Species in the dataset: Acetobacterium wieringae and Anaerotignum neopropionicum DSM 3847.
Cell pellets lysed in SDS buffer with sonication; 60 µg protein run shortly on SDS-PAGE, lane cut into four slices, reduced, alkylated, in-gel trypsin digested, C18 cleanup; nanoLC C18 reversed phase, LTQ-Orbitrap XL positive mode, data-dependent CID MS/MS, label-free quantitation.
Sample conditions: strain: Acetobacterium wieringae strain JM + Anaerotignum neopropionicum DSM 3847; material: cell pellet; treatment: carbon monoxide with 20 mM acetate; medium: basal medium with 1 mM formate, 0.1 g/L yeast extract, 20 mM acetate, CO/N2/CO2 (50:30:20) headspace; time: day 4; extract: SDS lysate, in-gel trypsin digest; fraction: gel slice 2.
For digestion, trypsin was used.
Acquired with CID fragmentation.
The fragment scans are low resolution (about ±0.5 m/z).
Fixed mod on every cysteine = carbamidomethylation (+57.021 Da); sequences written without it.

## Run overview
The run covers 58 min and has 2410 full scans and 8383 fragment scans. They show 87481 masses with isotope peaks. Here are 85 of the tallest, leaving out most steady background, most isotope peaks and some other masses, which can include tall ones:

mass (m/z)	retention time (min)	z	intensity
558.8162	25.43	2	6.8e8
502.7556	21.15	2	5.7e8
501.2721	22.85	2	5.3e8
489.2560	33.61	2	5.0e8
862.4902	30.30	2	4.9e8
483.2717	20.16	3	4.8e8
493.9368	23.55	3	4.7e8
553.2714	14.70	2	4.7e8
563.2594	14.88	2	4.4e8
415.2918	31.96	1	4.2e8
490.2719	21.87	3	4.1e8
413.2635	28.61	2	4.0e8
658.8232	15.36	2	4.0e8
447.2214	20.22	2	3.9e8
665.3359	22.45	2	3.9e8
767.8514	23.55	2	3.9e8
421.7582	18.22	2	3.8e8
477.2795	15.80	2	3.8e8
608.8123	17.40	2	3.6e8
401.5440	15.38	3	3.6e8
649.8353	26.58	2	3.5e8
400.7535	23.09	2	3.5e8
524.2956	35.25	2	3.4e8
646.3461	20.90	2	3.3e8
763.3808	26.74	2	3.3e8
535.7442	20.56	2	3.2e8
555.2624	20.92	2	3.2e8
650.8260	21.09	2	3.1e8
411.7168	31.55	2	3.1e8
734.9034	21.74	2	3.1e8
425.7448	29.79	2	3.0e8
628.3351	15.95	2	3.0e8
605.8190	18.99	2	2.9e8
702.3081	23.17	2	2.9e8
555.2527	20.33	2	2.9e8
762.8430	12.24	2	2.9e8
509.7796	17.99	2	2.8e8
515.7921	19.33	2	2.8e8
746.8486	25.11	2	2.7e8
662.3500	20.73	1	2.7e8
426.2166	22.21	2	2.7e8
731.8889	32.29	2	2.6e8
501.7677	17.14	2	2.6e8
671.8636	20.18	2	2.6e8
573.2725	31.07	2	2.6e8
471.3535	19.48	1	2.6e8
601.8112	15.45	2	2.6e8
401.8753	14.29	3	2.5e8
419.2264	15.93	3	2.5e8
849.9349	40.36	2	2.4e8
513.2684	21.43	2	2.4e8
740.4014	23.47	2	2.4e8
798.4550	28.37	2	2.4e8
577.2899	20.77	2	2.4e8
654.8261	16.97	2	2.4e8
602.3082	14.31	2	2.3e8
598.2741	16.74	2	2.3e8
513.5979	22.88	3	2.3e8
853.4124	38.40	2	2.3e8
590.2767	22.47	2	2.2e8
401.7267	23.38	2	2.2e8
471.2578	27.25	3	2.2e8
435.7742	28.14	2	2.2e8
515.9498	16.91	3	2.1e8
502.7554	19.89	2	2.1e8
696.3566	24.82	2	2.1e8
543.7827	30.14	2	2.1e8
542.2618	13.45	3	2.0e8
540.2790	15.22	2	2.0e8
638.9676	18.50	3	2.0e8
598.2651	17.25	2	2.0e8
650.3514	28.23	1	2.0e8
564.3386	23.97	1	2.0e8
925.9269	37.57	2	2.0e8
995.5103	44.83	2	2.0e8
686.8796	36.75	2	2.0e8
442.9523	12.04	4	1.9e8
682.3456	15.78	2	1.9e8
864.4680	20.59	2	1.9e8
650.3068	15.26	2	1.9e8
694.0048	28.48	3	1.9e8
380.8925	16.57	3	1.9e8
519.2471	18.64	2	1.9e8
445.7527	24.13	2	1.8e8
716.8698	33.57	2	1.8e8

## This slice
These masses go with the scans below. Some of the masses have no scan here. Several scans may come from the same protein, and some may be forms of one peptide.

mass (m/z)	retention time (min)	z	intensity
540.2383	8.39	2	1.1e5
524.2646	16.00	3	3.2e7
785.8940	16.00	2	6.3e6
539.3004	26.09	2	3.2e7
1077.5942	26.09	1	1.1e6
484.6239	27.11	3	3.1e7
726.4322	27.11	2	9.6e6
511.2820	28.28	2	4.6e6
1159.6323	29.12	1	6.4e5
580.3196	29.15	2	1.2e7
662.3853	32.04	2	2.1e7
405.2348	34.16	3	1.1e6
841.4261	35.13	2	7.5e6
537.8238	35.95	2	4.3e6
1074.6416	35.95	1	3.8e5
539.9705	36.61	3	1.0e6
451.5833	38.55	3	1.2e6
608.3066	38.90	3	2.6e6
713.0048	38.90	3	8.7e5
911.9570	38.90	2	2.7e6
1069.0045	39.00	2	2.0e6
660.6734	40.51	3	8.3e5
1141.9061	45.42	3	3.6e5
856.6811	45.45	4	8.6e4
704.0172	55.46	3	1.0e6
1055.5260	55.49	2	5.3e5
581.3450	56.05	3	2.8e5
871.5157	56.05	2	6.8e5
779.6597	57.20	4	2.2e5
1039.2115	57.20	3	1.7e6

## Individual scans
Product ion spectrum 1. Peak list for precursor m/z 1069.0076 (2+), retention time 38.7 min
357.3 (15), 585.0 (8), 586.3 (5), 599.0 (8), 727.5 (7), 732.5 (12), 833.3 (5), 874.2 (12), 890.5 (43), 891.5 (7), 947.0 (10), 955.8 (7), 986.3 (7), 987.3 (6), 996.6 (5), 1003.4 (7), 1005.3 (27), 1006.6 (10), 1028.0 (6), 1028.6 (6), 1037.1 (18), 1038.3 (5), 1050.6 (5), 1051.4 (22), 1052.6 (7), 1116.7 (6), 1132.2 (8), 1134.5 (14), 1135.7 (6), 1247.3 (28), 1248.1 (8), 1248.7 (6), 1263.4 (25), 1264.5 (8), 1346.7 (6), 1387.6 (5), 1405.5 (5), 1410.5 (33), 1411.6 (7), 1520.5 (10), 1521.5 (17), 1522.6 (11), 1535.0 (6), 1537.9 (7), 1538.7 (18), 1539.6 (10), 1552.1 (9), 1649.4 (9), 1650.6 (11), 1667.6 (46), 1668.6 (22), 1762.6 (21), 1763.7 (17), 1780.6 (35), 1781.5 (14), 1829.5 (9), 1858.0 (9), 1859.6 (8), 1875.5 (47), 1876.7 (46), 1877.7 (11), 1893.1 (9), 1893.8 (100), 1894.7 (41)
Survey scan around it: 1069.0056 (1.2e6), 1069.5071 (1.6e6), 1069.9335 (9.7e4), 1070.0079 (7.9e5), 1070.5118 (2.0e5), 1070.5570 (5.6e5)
First choice: LNELEQM[+15.9949]EEDGTFDLLPK [almost certain]
Source protein: Small ribosomal subunit protein uS2 (rpsB, A0A1F2PE05)
Identified fragments:
y_3	357.3
y_5	585.0
b_5	599.0
b_6	727.5
y_6	732.5
y_7	833.3
b_7	874.2
y_8	890.5
y_8 isotope	891.5
b_8-NH3	986.3
b_8	1003.4
y_9	1005.3
y_10-H2O	1116.7
b_9	1132.2
y_10	1134.5
y_10 isotope	1135.7
b_10	1247.3
y_11	1263.4
y_11 isotope	1264.5
b_12-H2O	1387.6
b_12	1405.5
y_12	1410.5
y_12 isotope	1411.6
y_13-H2O	1520.5
y_13-NH3	1521.5
y_13-NH3 isotope	1522.6
y_13	1538.7
y_13 isotope	1539.6
b_14-NH3 or y_14-NH3	1650.6
y_14	1667.6
y_14 isotope	1668.6
b_15-H2O or y_15-H2O	1762.6
y_15 or b_15	1780.6
b_16	1893.8
b_16 isotope	1894.7

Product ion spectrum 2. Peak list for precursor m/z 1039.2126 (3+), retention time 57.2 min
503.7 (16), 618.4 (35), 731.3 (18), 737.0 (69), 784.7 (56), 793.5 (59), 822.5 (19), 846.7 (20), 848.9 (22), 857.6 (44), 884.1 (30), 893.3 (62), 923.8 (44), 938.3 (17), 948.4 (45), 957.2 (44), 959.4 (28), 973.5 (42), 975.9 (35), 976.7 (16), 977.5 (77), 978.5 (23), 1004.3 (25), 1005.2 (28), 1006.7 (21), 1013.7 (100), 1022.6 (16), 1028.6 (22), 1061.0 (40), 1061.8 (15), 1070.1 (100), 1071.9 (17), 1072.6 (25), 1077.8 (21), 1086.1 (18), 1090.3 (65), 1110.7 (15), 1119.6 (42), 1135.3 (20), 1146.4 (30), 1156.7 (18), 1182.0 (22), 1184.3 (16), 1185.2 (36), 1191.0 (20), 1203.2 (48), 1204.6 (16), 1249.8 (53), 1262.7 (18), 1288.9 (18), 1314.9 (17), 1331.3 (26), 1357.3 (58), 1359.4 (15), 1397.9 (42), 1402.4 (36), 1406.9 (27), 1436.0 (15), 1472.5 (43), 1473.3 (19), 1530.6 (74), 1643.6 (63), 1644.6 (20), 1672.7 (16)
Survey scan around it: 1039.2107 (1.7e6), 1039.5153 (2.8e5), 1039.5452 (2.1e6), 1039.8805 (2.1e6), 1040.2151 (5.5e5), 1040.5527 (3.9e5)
First choice: GYTAETIAAVLLQAQLPLSEAEDLNTVER [almost certain]
Source protein: RNA helicase (cshA, A0A1F2PNA6)
Identified fragments:
y_6	731.3
y_14²⁺	793.5
b_16²⁺	822.5
y_15²⁺	857.6
y_16²⁺	893.3
y_17²⁺	957.2
b_10-H2O	959.4
b_10	977.5
b_10 isotope	978.5
y_18-H2O²⁺	1004.3
y_18²⁺	1013.7
y_19²⁺	1070.1
b_11	1090.3
y_20²⁺	1119.6
b_22²⁺	1135.3
y_22²⁺	1191.0
b_24²⁺	1249.8
b_13	1331.3
b_26²⁺	1357.3
b_14	1402.4
b_27²⁺	1406.9
y_13	1472.5
y_13 isotope	1473.3
b_15	1530.6
b_16	1643.6
b_16 isotope	1644.6

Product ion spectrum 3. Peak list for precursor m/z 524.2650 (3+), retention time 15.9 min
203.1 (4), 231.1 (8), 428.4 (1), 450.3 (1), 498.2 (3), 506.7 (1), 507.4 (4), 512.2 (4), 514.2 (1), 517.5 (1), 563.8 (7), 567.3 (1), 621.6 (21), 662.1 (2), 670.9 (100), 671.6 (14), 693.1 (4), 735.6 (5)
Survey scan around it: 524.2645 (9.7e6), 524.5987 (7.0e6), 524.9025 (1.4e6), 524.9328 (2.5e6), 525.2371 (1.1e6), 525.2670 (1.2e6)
First choice: TEVDLNGEREPGVR [almost certain]
Source protein: Trifunctional nucleotide phosphoesterase protein YfkN (yfkN, A0A136WB94, Anaerotignum neopropionicum)
Identified fragments:
a_2	203.1
b_2	231.1
y_9-H2O²⁺	498.2
y_9²⁺	507.4
y_11²⁺	621.6
y_12²⁺	670.9
y_13²⁺	735.6

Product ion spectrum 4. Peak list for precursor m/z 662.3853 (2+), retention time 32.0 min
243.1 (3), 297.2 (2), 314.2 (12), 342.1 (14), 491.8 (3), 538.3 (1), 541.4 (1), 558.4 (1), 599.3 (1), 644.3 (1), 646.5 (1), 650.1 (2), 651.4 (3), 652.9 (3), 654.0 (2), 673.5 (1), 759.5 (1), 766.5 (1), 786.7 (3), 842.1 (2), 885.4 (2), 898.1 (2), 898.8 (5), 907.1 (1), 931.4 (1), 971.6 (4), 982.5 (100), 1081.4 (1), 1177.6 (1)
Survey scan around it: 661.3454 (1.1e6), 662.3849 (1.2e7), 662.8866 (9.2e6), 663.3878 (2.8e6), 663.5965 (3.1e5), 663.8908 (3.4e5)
First choice: AGNVPVIDANILK [almost certain]
Source protein: Trifunctional nucleotide phosphoesterase protein YfkN (yfkN, A0A136WB94, Anaerotignum neopropionicum)
Identified fragments:
a_4	314.2
b_4	342.1
y_9²⁺	491.8
b_6	538.3
y_5	558.4
b_7	651.4
b_8	766.5
y_7	786.7
y_9	982.5

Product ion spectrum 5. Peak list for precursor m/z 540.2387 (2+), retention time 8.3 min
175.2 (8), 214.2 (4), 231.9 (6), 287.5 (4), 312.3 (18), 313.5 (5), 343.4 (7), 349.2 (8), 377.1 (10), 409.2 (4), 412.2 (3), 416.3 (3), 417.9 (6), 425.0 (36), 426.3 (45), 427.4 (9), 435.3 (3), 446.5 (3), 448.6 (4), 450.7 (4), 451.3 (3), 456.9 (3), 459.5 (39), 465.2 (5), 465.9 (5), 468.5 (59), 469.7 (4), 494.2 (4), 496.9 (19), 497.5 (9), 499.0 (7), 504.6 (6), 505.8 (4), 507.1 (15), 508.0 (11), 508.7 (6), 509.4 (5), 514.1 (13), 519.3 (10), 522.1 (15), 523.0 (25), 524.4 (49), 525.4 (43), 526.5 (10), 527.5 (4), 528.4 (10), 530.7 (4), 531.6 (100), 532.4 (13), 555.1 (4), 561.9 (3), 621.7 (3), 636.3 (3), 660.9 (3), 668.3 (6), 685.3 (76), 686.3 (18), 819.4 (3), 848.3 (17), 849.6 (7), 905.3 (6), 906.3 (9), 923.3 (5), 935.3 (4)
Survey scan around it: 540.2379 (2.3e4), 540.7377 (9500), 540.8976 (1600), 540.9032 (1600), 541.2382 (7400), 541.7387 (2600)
First choice: SGSYCVNHR [almost certain]
Source protein: Small ribosomal subunit protein uS2 (rpsB, A0A1F2PE05)
Identified fragments:
y_1	175.2
b_3-H2O	214.2
y_2	312.3
b_4-H2O	377.1
y_3-NH3	409.2
y_6²⁺	425.0
y_3	426.3
y_3 isotope	427.4
y_7²⁺	468.5
y_8²⁺	496.9
p-H2O²⁺	531.6
b_5	555.1
b_6-H2O	636.3
y_5-NH3	668.3
y_5	685.3
y_5 isotope	686.3
y_6	848.3
b_8	905.3
y_7	935.3

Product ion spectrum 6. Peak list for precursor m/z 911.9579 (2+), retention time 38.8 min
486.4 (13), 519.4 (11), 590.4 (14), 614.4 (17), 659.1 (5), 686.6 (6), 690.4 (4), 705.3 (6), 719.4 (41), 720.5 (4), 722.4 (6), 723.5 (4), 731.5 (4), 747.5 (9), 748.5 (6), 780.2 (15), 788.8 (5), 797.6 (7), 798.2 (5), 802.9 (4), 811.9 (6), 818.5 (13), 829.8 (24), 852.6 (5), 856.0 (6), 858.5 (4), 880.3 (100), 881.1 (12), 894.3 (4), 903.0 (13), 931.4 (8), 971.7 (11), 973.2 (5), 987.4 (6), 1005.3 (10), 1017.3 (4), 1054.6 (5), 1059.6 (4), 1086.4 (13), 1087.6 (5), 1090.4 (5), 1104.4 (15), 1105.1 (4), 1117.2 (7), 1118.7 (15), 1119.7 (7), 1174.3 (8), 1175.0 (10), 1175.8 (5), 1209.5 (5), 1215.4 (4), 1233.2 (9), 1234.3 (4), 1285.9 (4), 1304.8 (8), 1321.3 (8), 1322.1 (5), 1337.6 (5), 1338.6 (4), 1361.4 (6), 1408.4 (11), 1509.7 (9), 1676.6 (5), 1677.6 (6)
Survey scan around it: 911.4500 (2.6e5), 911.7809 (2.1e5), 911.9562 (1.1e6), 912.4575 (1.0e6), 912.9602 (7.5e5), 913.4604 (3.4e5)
First choice: AEITSFDQLVEAGSEVK [almost certain]
Source protein: Ribosome-binding ATPase YchF (ychF, A0A1F2PH37)
Identified fragments:
y_5	519.4
y_6	590.4
y_7	719.4
y_7 isotope	720.5
y_15²⁺	811.9
y_8	818.5
p-H2O²⁺	903.0
y_9	931.4
b_9-H2O	987.4
b_9	1005.3
y_10	1059.6
b_10-H2O	1086.4
b_10	1104.4
b_11-H2O	1215.4
b_12	1304.8
y_13	1408.4
y_14	1509.7
b_16	1676.6
b_16 isotope	1677.6

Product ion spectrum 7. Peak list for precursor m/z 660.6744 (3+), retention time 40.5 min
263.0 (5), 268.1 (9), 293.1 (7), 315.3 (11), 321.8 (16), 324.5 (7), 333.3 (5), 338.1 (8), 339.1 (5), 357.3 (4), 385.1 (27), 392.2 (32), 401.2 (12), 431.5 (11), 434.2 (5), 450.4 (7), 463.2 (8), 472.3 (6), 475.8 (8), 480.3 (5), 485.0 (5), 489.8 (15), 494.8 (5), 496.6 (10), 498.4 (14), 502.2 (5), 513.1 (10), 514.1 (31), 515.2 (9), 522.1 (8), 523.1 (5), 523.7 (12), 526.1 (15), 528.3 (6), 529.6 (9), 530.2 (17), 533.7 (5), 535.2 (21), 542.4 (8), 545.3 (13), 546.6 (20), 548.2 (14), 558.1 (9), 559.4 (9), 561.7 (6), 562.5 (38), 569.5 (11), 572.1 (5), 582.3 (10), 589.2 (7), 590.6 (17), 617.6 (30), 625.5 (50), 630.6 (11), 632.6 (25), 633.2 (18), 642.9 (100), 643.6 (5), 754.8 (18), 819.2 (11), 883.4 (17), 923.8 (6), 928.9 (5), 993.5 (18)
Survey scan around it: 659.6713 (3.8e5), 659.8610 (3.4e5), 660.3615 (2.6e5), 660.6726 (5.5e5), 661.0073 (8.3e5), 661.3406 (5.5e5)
First choice: not identified

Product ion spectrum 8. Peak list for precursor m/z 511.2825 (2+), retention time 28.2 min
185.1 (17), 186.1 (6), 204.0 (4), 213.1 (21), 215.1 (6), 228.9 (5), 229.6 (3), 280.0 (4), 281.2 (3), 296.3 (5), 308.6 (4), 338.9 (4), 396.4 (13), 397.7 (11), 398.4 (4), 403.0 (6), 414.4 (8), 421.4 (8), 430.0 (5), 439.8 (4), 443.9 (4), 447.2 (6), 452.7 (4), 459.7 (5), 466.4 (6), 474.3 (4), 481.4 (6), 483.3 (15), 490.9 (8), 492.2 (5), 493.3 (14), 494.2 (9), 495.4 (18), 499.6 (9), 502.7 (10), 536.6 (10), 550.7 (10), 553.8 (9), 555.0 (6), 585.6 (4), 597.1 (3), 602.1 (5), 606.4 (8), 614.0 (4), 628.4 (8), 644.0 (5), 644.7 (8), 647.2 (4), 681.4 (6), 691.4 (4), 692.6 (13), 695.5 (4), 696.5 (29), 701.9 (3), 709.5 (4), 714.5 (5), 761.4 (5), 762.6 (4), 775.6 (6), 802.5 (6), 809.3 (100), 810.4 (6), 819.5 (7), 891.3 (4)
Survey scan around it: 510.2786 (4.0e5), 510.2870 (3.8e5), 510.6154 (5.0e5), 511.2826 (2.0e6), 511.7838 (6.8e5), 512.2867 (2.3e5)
First choice: unassigned

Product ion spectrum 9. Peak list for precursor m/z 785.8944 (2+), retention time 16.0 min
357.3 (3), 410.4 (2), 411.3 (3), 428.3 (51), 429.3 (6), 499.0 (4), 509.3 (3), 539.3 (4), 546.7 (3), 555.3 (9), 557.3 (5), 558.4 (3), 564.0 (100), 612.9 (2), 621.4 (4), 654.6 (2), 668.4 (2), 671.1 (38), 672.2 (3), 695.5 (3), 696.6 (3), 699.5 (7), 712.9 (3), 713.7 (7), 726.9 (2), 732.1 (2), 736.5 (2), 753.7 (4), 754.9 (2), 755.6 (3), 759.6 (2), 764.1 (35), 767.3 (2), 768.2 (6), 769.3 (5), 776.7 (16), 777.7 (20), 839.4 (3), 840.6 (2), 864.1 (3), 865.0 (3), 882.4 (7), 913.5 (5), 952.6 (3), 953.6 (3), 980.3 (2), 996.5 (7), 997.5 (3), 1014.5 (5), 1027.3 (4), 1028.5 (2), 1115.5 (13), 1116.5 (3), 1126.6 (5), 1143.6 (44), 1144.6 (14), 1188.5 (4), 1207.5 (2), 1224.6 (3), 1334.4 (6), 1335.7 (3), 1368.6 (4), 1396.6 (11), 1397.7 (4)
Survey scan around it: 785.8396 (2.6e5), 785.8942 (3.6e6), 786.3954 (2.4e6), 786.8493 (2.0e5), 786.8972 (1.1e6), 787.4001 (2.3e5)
First choice: TEVDLNGEREPGVR [almost certain]
Source protein: Trifunctional nucleotide phosphoesterase protein YfkN (yfkN, A0A136WB94, Anaerotignum neopropionicum)
Identified fragments:
y_4-NH3	411.3
y_4	428.3
y_4 isotope	429.3
y_5-H2O	539.3
y_5	557.3
y_10²⁺	564.0
y_12²⁺	671.1
p-H2O²⁺	776.7
p-NH3²⁺	777.7
y_8-NH3	882.4
b_9	1014.5
a_10	1115.5
b_10	1143.6
b_10 isotope	1144.6
y_11-NH3	1224.6
b_13	1396.6
b_13 isotope	1397.7

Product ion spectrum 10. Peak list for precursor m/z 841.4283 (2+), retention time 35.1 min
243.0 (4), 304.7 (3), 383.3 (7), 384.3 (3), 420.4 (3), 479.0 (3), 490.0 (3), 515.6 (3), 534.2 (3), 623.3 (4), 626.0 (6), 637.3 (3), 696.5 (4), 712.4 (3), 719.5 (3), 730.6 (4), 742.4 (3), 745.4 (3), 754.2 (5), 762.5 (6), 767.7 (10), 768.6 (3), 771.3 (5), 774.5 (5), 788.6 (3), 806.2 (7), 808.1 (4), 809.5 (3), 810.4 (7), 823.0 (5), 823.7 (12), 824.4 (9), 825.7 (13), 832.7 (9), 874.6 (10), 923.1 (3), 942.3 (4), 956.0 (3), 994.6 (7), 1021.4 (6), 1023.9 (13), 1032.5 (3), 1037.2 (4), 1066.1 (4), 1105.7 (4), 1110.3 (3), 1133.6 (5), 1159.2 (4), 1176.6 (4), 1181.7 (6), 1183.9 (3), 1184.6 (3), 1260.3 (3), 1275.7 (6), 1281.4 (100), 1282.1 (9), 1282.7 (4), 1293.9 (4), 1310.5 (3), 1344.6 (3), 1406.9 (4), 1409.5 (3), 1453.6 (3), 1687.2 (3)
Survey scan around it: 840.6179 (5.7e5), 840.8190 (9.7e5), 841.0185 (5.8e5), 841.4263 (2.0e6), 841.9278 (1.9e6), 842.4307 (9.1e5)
First choice: GTNQPYFDASIVLEK [almost certain]
Source protein: Trifunctional nucleotide phosphoesterase protein YfkN (yfkN, A0A136WB94, Anaerotignum neopropionicum)
Identified fragments:
b_4-H2O	383.3
y_13²⁺	762.5
p-H2O²⁺	832.7
y_8	874.6
b_9	994.6
b_11-H2O	1176.6
y_10	1184.6
b_12-H2O	1275.7
y_11	1281.4
b_12	1293.9
b_13	1406.9

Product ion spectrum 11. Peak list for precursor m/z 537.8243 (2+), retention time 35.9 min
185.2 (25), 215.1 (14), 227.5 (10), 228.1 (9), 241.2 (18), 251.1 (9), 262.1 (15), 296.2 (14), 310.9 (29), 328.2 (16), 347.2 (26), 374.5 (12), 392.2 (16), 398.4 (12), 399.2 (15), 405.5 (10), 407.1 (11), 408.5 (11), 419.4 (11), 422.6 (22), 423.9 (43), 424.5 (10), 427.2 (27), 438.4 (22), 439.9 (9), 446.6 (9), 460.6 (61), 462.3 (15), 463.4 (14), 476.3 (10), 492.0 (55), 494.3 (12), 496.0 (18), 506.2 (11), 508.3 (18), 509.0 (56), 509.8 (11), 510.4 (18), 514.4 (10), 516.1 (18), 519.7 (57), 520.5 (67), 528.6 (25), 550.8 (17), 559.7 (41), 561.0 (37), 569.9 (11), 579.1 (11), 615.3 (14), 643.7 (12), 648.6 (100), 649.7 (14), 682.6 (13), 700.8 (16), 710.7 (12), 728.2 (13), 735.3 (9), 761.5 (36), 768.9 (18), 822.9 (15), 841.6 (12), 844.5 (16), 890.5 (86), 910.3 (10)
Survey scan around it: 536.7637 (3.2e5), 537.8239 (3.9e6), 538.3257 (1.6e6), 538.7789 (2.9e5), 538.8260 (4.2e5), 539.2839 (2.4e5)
First choice: ALEISTLLSK [almost certain]
Source protein: Glycine--tRNA ligase (glyQS, A0A1F2PF44)
Identified fragments:
b_2	185.2
b_3-H2O	296.2
y_3	347.2
a_4	399.2
b_4	427.2
y_4	460.6
b_5	514.4
y_5	561.0
b_6	615.3
y_6	648.6
y_6 isotope	649.7
y_7	761.5
b_8	841.6
y_8	890.5

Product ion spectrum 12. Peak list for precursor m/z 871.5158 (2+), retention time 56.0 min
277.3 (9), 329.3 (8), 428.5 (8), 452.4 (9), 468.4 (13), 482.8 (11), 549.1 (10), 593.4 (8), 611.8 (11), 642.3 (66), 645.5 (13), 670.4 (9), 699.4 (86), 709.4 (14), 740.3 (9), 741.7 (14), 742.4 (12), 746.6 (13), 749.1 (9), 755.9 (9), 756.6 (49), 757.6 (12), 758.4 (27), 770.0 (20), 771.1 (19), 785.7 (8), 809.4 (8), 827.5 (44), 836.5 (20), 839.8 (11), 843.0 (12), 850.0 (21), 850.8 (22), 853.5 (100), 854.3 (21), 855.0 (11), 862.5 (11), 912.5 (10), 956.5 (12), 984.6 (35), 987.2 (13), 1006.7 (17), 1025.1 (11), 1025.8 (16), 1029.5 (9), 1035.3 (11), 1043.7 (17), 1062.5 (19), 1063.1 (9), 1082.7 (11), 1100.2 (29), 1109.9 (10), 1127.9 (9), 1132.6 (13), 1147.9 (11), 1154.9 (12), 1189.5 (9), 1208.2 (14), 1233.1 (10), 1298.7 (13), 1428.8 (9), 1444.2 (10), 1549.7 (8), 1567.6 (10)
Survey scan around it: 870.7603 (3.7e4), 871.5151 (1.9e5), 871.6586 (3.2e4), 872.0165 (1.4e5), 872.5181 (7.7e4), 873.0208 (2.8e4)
First choice: LLGLITFLTAGPQEIR [highly likely]
Source protein: Ribosome-binding ATPase YchF (ychF, A0A1F2PH37)
Identified fragments:
b_6-H2O	593.4
y_5	642.3
y_6	699.4
b_7	758.4
b_8-H2O or y_8-H2O	853.5
p-H2O²⁺	862.5
y_9	984.6
b_10	1043.7
b_11-H2O	1082.7

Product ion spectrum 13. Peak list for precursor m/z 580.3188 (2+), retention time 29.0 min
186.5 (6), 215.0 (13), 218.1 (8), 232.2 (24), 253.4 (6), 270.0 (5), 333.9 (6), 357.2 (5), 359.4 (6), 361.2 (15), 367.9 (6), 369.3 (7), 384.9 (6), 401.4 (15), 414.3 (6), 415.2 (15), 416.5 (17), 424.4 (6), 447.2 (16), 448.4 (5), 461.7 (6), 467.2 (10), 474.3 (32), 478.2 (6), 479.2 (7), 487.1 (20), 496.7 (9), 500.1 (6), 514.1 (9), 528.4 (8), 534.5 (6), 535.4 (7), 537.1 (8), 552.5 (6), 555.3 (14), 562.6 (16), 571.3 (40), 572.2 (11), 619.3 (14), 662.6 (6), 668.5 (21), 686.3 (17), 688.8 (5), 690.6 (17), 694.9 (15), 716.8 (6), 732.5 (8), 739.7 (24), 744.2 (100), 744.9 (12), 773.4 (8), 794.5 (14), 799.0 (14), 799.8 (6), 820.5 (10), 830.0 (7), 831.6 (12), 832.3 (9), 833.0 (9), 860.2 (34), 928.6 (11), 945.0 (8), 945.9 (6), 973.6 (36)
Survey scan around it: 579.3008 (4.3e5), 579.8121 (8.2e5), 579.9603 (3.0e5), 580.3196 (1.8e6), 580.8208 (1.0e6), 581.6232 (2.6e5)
First choice: SVISDAIIEGR [almost certain]
Source protein: Small ribosomal subunit protein uS2 (rpsB, A0A1F2PE05)
Identified fragments:
y_2-NH3	215.0
y_2	232.2
a_4	359.4
y_3	361.2
b_4-H2O	369.3
y_4	474.3
b_6-H2O	555.3
p-H2O²⁺	571.3
b_7-H2O	668.5
b_7	686.3
y_7	773.4
y_8	860.2
b_9	928.6
y_9	973.6

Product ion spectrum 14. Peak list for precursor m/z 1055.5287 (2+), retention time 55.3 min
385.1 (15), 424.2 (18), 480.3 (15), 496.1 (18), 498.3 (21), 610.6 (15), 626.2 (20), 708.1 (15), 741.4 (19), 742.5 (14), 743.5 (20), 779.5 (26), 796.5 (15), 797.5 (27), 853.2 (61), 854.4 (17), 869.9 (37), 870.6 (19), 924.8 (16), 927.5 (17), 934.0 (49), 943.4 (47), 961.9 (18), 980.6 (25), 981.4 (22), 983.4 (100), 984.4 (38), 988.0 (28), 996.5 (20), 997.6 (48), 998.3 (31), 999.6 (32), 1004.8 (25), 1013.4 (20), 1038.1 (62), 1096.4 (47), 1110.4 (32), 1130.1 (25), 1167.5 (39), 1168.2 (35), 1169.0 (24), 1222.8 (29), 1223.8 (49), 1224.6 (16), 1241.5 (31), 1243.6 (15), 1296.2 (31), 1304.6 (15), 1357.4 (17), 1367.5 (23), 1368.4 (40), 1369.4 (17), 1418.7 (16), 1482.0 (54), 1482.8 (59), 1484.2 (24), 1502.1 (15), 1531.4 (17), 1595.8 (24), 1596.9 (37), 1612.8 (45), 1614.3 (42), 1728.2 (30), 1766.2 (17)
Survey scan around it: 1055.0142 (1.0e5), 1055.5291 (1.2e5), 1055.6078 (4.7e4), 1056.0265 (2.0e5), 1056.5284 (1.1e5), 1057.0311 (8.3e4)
First choice: QDTGIIDAEALIQYVDSMK [almost certain]
Source protein: Trifunctional nucleotide phosphoesterase protein YfkN (yfkN, A0A136WB94, Anaerotignum neopropionicum)
Identified fragments:
b_4-NH3	385.1
y_4	480.3
b_5-NH3	498.3
b_7	743.5
y_17²⁺	934.0
b_9	943.4
y_8	983.4
y_8 isotope	984.4
y_9	1096.4
y_10	1167.5
y_11	1296.2
y_12	1367.5
b_13	1368.4
b_13 isotope	1369.4
y_13	1482.8
y_14	1595.8
b_15-H2O	1612.8

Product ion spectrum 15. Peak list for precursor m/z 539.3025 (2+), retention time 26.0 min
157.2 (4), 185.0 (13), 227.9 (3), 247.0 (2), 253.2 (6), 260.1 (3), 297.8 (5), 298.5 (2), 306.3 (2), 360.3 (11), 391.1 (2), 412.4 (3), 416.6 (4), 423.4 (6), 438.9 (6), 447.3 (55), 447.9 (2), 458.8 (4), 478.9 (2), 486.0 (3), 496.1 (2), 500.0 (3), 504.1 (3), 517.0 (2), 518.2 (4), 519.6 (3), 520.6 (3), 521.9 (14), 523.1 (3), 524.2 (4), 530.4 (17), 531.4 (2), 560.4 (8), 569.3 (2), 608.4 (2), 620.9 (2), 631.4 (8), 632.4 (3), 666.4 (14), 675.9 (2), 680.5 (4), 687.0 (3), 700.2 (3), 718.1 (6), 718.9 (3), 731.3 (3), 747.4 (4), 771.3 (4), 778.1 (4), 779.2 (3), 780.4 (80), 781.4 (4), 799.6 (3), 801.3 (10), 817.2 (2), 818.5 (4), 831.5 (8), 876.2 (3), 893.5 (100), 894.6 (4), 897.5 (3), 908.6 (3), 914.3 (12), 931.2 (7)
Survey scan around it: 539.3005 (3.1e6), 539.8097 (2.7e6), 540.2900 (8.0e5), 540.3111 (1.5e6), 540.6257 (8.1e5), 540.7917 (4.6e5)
First choice: ALINENYLK [highly likely]
Source protein: LL-diaminopimelate aminotransferase (dapL, A0A1F2PM16)
Identified fragments:
a_2	157.2
b_2	185.0
y_2	260.1
b_4	412.4
y_3	423.4
y_7²⁺	447.3
b_5-NH3	524.2
p-H2O²⁺	530.4
y_5	666.4
y_6	780.4
y_6 isotope	781.4
b_7-NH3	801.3
b_7	818.5
y_7	893.5
y_7 isotope	894.6
b_8-NH3	914.3

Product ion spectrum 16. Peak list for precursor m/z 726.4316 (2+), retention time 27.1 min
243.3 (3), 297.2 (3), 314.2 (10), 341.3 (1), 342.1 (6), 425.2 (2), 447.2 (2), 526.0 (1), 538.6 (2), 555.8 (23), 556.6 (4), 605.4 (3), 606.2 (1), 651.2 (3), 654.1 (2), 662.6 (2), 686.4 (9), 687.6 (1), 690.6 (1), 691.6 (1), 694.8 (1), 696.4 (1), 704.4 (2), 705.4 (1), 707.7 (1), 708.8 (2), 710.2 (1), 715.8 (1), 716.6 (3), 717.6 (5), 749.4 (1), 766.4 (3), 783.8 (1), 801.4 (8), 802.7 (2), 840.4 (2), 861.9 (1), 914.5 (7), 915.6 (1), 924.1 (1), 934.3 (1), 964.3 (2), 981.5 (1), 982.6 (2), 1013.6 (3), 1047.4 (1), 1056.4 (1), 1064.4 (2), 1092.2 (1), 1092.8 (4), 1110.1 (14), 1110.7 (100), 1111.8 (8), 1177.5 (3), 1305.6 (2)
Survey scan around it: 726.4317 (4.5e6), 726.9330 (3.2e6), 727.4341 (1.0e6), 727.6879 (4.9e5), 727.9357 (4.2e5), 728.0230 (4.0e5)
Against scan 4, the neutral mass is about 128.09 Da heavier. Recurring here: scan 4's b_4, b_7 and b_8. Moved by the same mass, divided by the ion's charge: that scan's y_5 to 686.4 (y_6 here), y_7 to 914.5 (y_8 here), y_9 to 1110.7 (y_10 here), y_9²⁺ to 555.8 (y_10²⁺ here).
First choice: AGNVPVIDANILKK [almost certain]
Source protein: Trifunctional nucleotide phosphoesterase protein YfkN (yfkN, A0A136WB94, Anaerotignum neopropionicum)
Identified fragments:
a_4	314.2
b_4	342.1
y_10²⁺	555.8
y_11²⁺	605.4
b_7	651.2
y_6	686.4
y_6 isotope	687.6
p-H2O²⁺	717.6
b_8	766.4
y_7	801.4
y_8	914.5
y_8 isotope	915.6
y_9	1013.6
y_10	1110.7
y_10 isotope	1111.8
b_12	1177.5

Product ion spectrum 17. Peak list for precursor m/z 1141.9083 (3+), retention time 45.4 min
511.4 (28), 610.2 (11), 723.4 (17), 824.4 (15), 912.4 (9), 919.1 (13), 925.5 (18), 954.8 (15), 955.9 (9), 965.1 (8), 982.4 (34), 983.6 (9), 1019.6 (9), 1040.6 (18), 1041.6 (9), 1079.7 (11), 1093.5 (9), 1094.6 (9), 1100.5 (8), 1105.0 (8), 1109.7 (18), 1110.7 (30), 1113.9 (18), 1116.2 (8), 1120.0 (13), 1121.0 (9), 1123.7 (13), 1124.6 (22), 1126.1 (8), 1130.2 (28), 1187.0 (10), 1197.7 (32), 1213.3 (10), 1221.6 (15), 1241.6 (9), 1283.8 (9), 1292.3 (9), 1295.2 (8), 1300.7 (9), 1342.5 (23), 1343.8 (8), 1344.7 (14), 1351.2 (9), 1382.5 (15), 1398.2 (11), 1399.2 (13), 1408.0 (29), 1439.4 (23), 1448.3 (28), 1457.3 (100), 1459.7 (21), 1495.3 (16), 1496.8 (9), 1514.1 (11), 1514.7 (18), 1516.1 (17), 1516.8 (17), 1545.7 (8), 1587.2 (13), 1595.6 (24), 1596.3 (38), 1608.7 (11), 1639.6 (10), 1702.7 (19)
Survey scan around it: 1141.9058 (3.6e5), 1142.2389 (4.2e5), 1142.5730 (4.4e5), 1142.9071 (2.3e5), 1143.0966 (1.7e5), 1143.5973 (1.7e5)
First choice: GLKDYYTAQGADVILLDAGDFSQGTTLVNYSK [almost certain]
Source protein: Trifunctional nucleotide phosphoesterase protein YfkN (yfkN, A0A136WB94, Anaerotignum neopropionicum)
Identified fragments:
y_5	610.2
y_6	723.4
y_7	824.4
b_8	912.4
b_17²⁺	919.1
y_8	925.5
b_18²⁺	954.8
y_18²⁺	965.1
y_9	982.4
b_20²⁺ or b_9	1040.6
y_10	1110.7
y_11	1197.7
b_23²⁺	1221.6
b_25²⁺	1300.7
y_12	1344.7
b_26²⁺	1351.2
b_13	1382.5
b_27²⁺	1408.0
b_28-H2O²⁺	1448.3
b_28²⁺	1457.3
y_13	1459.7
b_29²⁺	1514.7
y_14	1516.8
b_30²⁺	1596.3
b_15	1608.7
b_31²⁺	1639.6
y_16	1702.7

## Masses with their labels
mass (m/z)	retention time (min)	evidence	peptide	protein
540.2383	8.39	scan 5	SGSYCVNHR	rpsB
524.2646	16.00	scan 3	TEVDLNGEREPGVR	yfkN
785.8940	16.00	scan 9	TEVDLNGEREPGVR	yfkN
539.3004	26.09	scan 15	ALINENYLK	dapL
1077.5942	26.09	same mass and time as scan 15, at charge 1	ALINENYLK	dapL
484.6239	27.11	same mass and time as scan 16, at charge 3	AGNVPVIDANILKK	yfkN
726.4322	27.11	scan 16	AGNVPVIDANILKK	yfkN
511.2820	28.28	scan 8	unknown	-
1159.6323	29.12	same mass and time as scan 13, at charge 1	SVISDAIIEGR	rpsB
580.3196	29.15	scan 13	SVISDAIIEGR	rpsB
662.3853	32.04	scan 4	AGNVPVIDANILK	yfkN
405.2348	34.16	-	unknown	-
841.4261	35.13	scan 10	GTNQPYFDASIVLEK	yfkN
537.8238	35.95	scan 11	ALEISTLLSK	glyQS
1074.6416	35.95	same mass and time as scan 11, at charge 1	ALEISTLLSK	glyQS
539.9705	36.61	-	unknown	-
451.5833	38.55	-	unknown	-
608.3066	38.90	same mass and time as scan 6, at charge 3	AEITSFDQLVEAGSEVK	ychF
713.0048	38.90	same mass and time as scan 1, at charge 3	LNELEQM[+15.9949]EEDGTFDLLPK	rpsB
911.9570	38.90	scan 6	AEITSFDQLVEAGSEVK	ychF
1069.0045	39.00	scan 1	LNELEQM[+15.9949]EEDGTFDLLPK	rpsB
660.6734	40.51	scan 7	unknown	-
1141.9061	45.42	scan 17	GLKDYYTAQGADVILLDAGDFSQGTTLVNYSK	yfkN
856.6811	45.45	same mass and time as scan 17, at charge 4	GLKDYYTAQGADVILLDAGDFSQGTTLVNYSK	yfkN
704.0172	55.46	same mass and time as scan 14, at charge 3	QDTGIIDAEALIQYVDSMK	yfkN
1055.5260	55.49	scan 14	QDTGIIDAEALIQYVDSMK	yfkN
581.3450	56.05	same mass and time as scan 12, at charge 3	LLGLITFLTAGPQEIR	ychF
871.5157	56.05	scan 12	LLGLITFLTAGPQEIR	ychF
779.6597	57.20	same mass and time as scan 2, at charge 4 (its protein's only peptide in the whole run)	GYTAETIAAVLLQAQLPLSEAEDLNTVER	cshA (rests on one peptide)
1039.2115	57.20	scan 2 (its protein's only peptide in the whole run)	GYTAETIAAVLLQAQLPLSEAEDLNTVER	cshA (rests on one peptide)

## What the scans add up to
- Scans 1, 5 and 13: 3 peptides of Small ribosomal subunit protein uS2 (rpsB, A0A1F2PE05). These scans cover residues 87-95, 114-131 and 215-225 of its 262 residues.
- Scans 3, 4, 9, 10, 14, 16 and 17: 6 peptides of Trifunctional nucleotide phosphoesterase protein YfkN (yfkN, A0A136WB94, Anaerotignum neopropionicum). These scans cover residues 59-90, 129-157, 326-339 and 510-528 of its 642 residues.
- Scans 6 and 12: 2 peptides of Ribosome-binding ATPase YchF (ychF, A0A1F2PH37). These scans cover residues 278-293 and 321-337 of its 365 residues.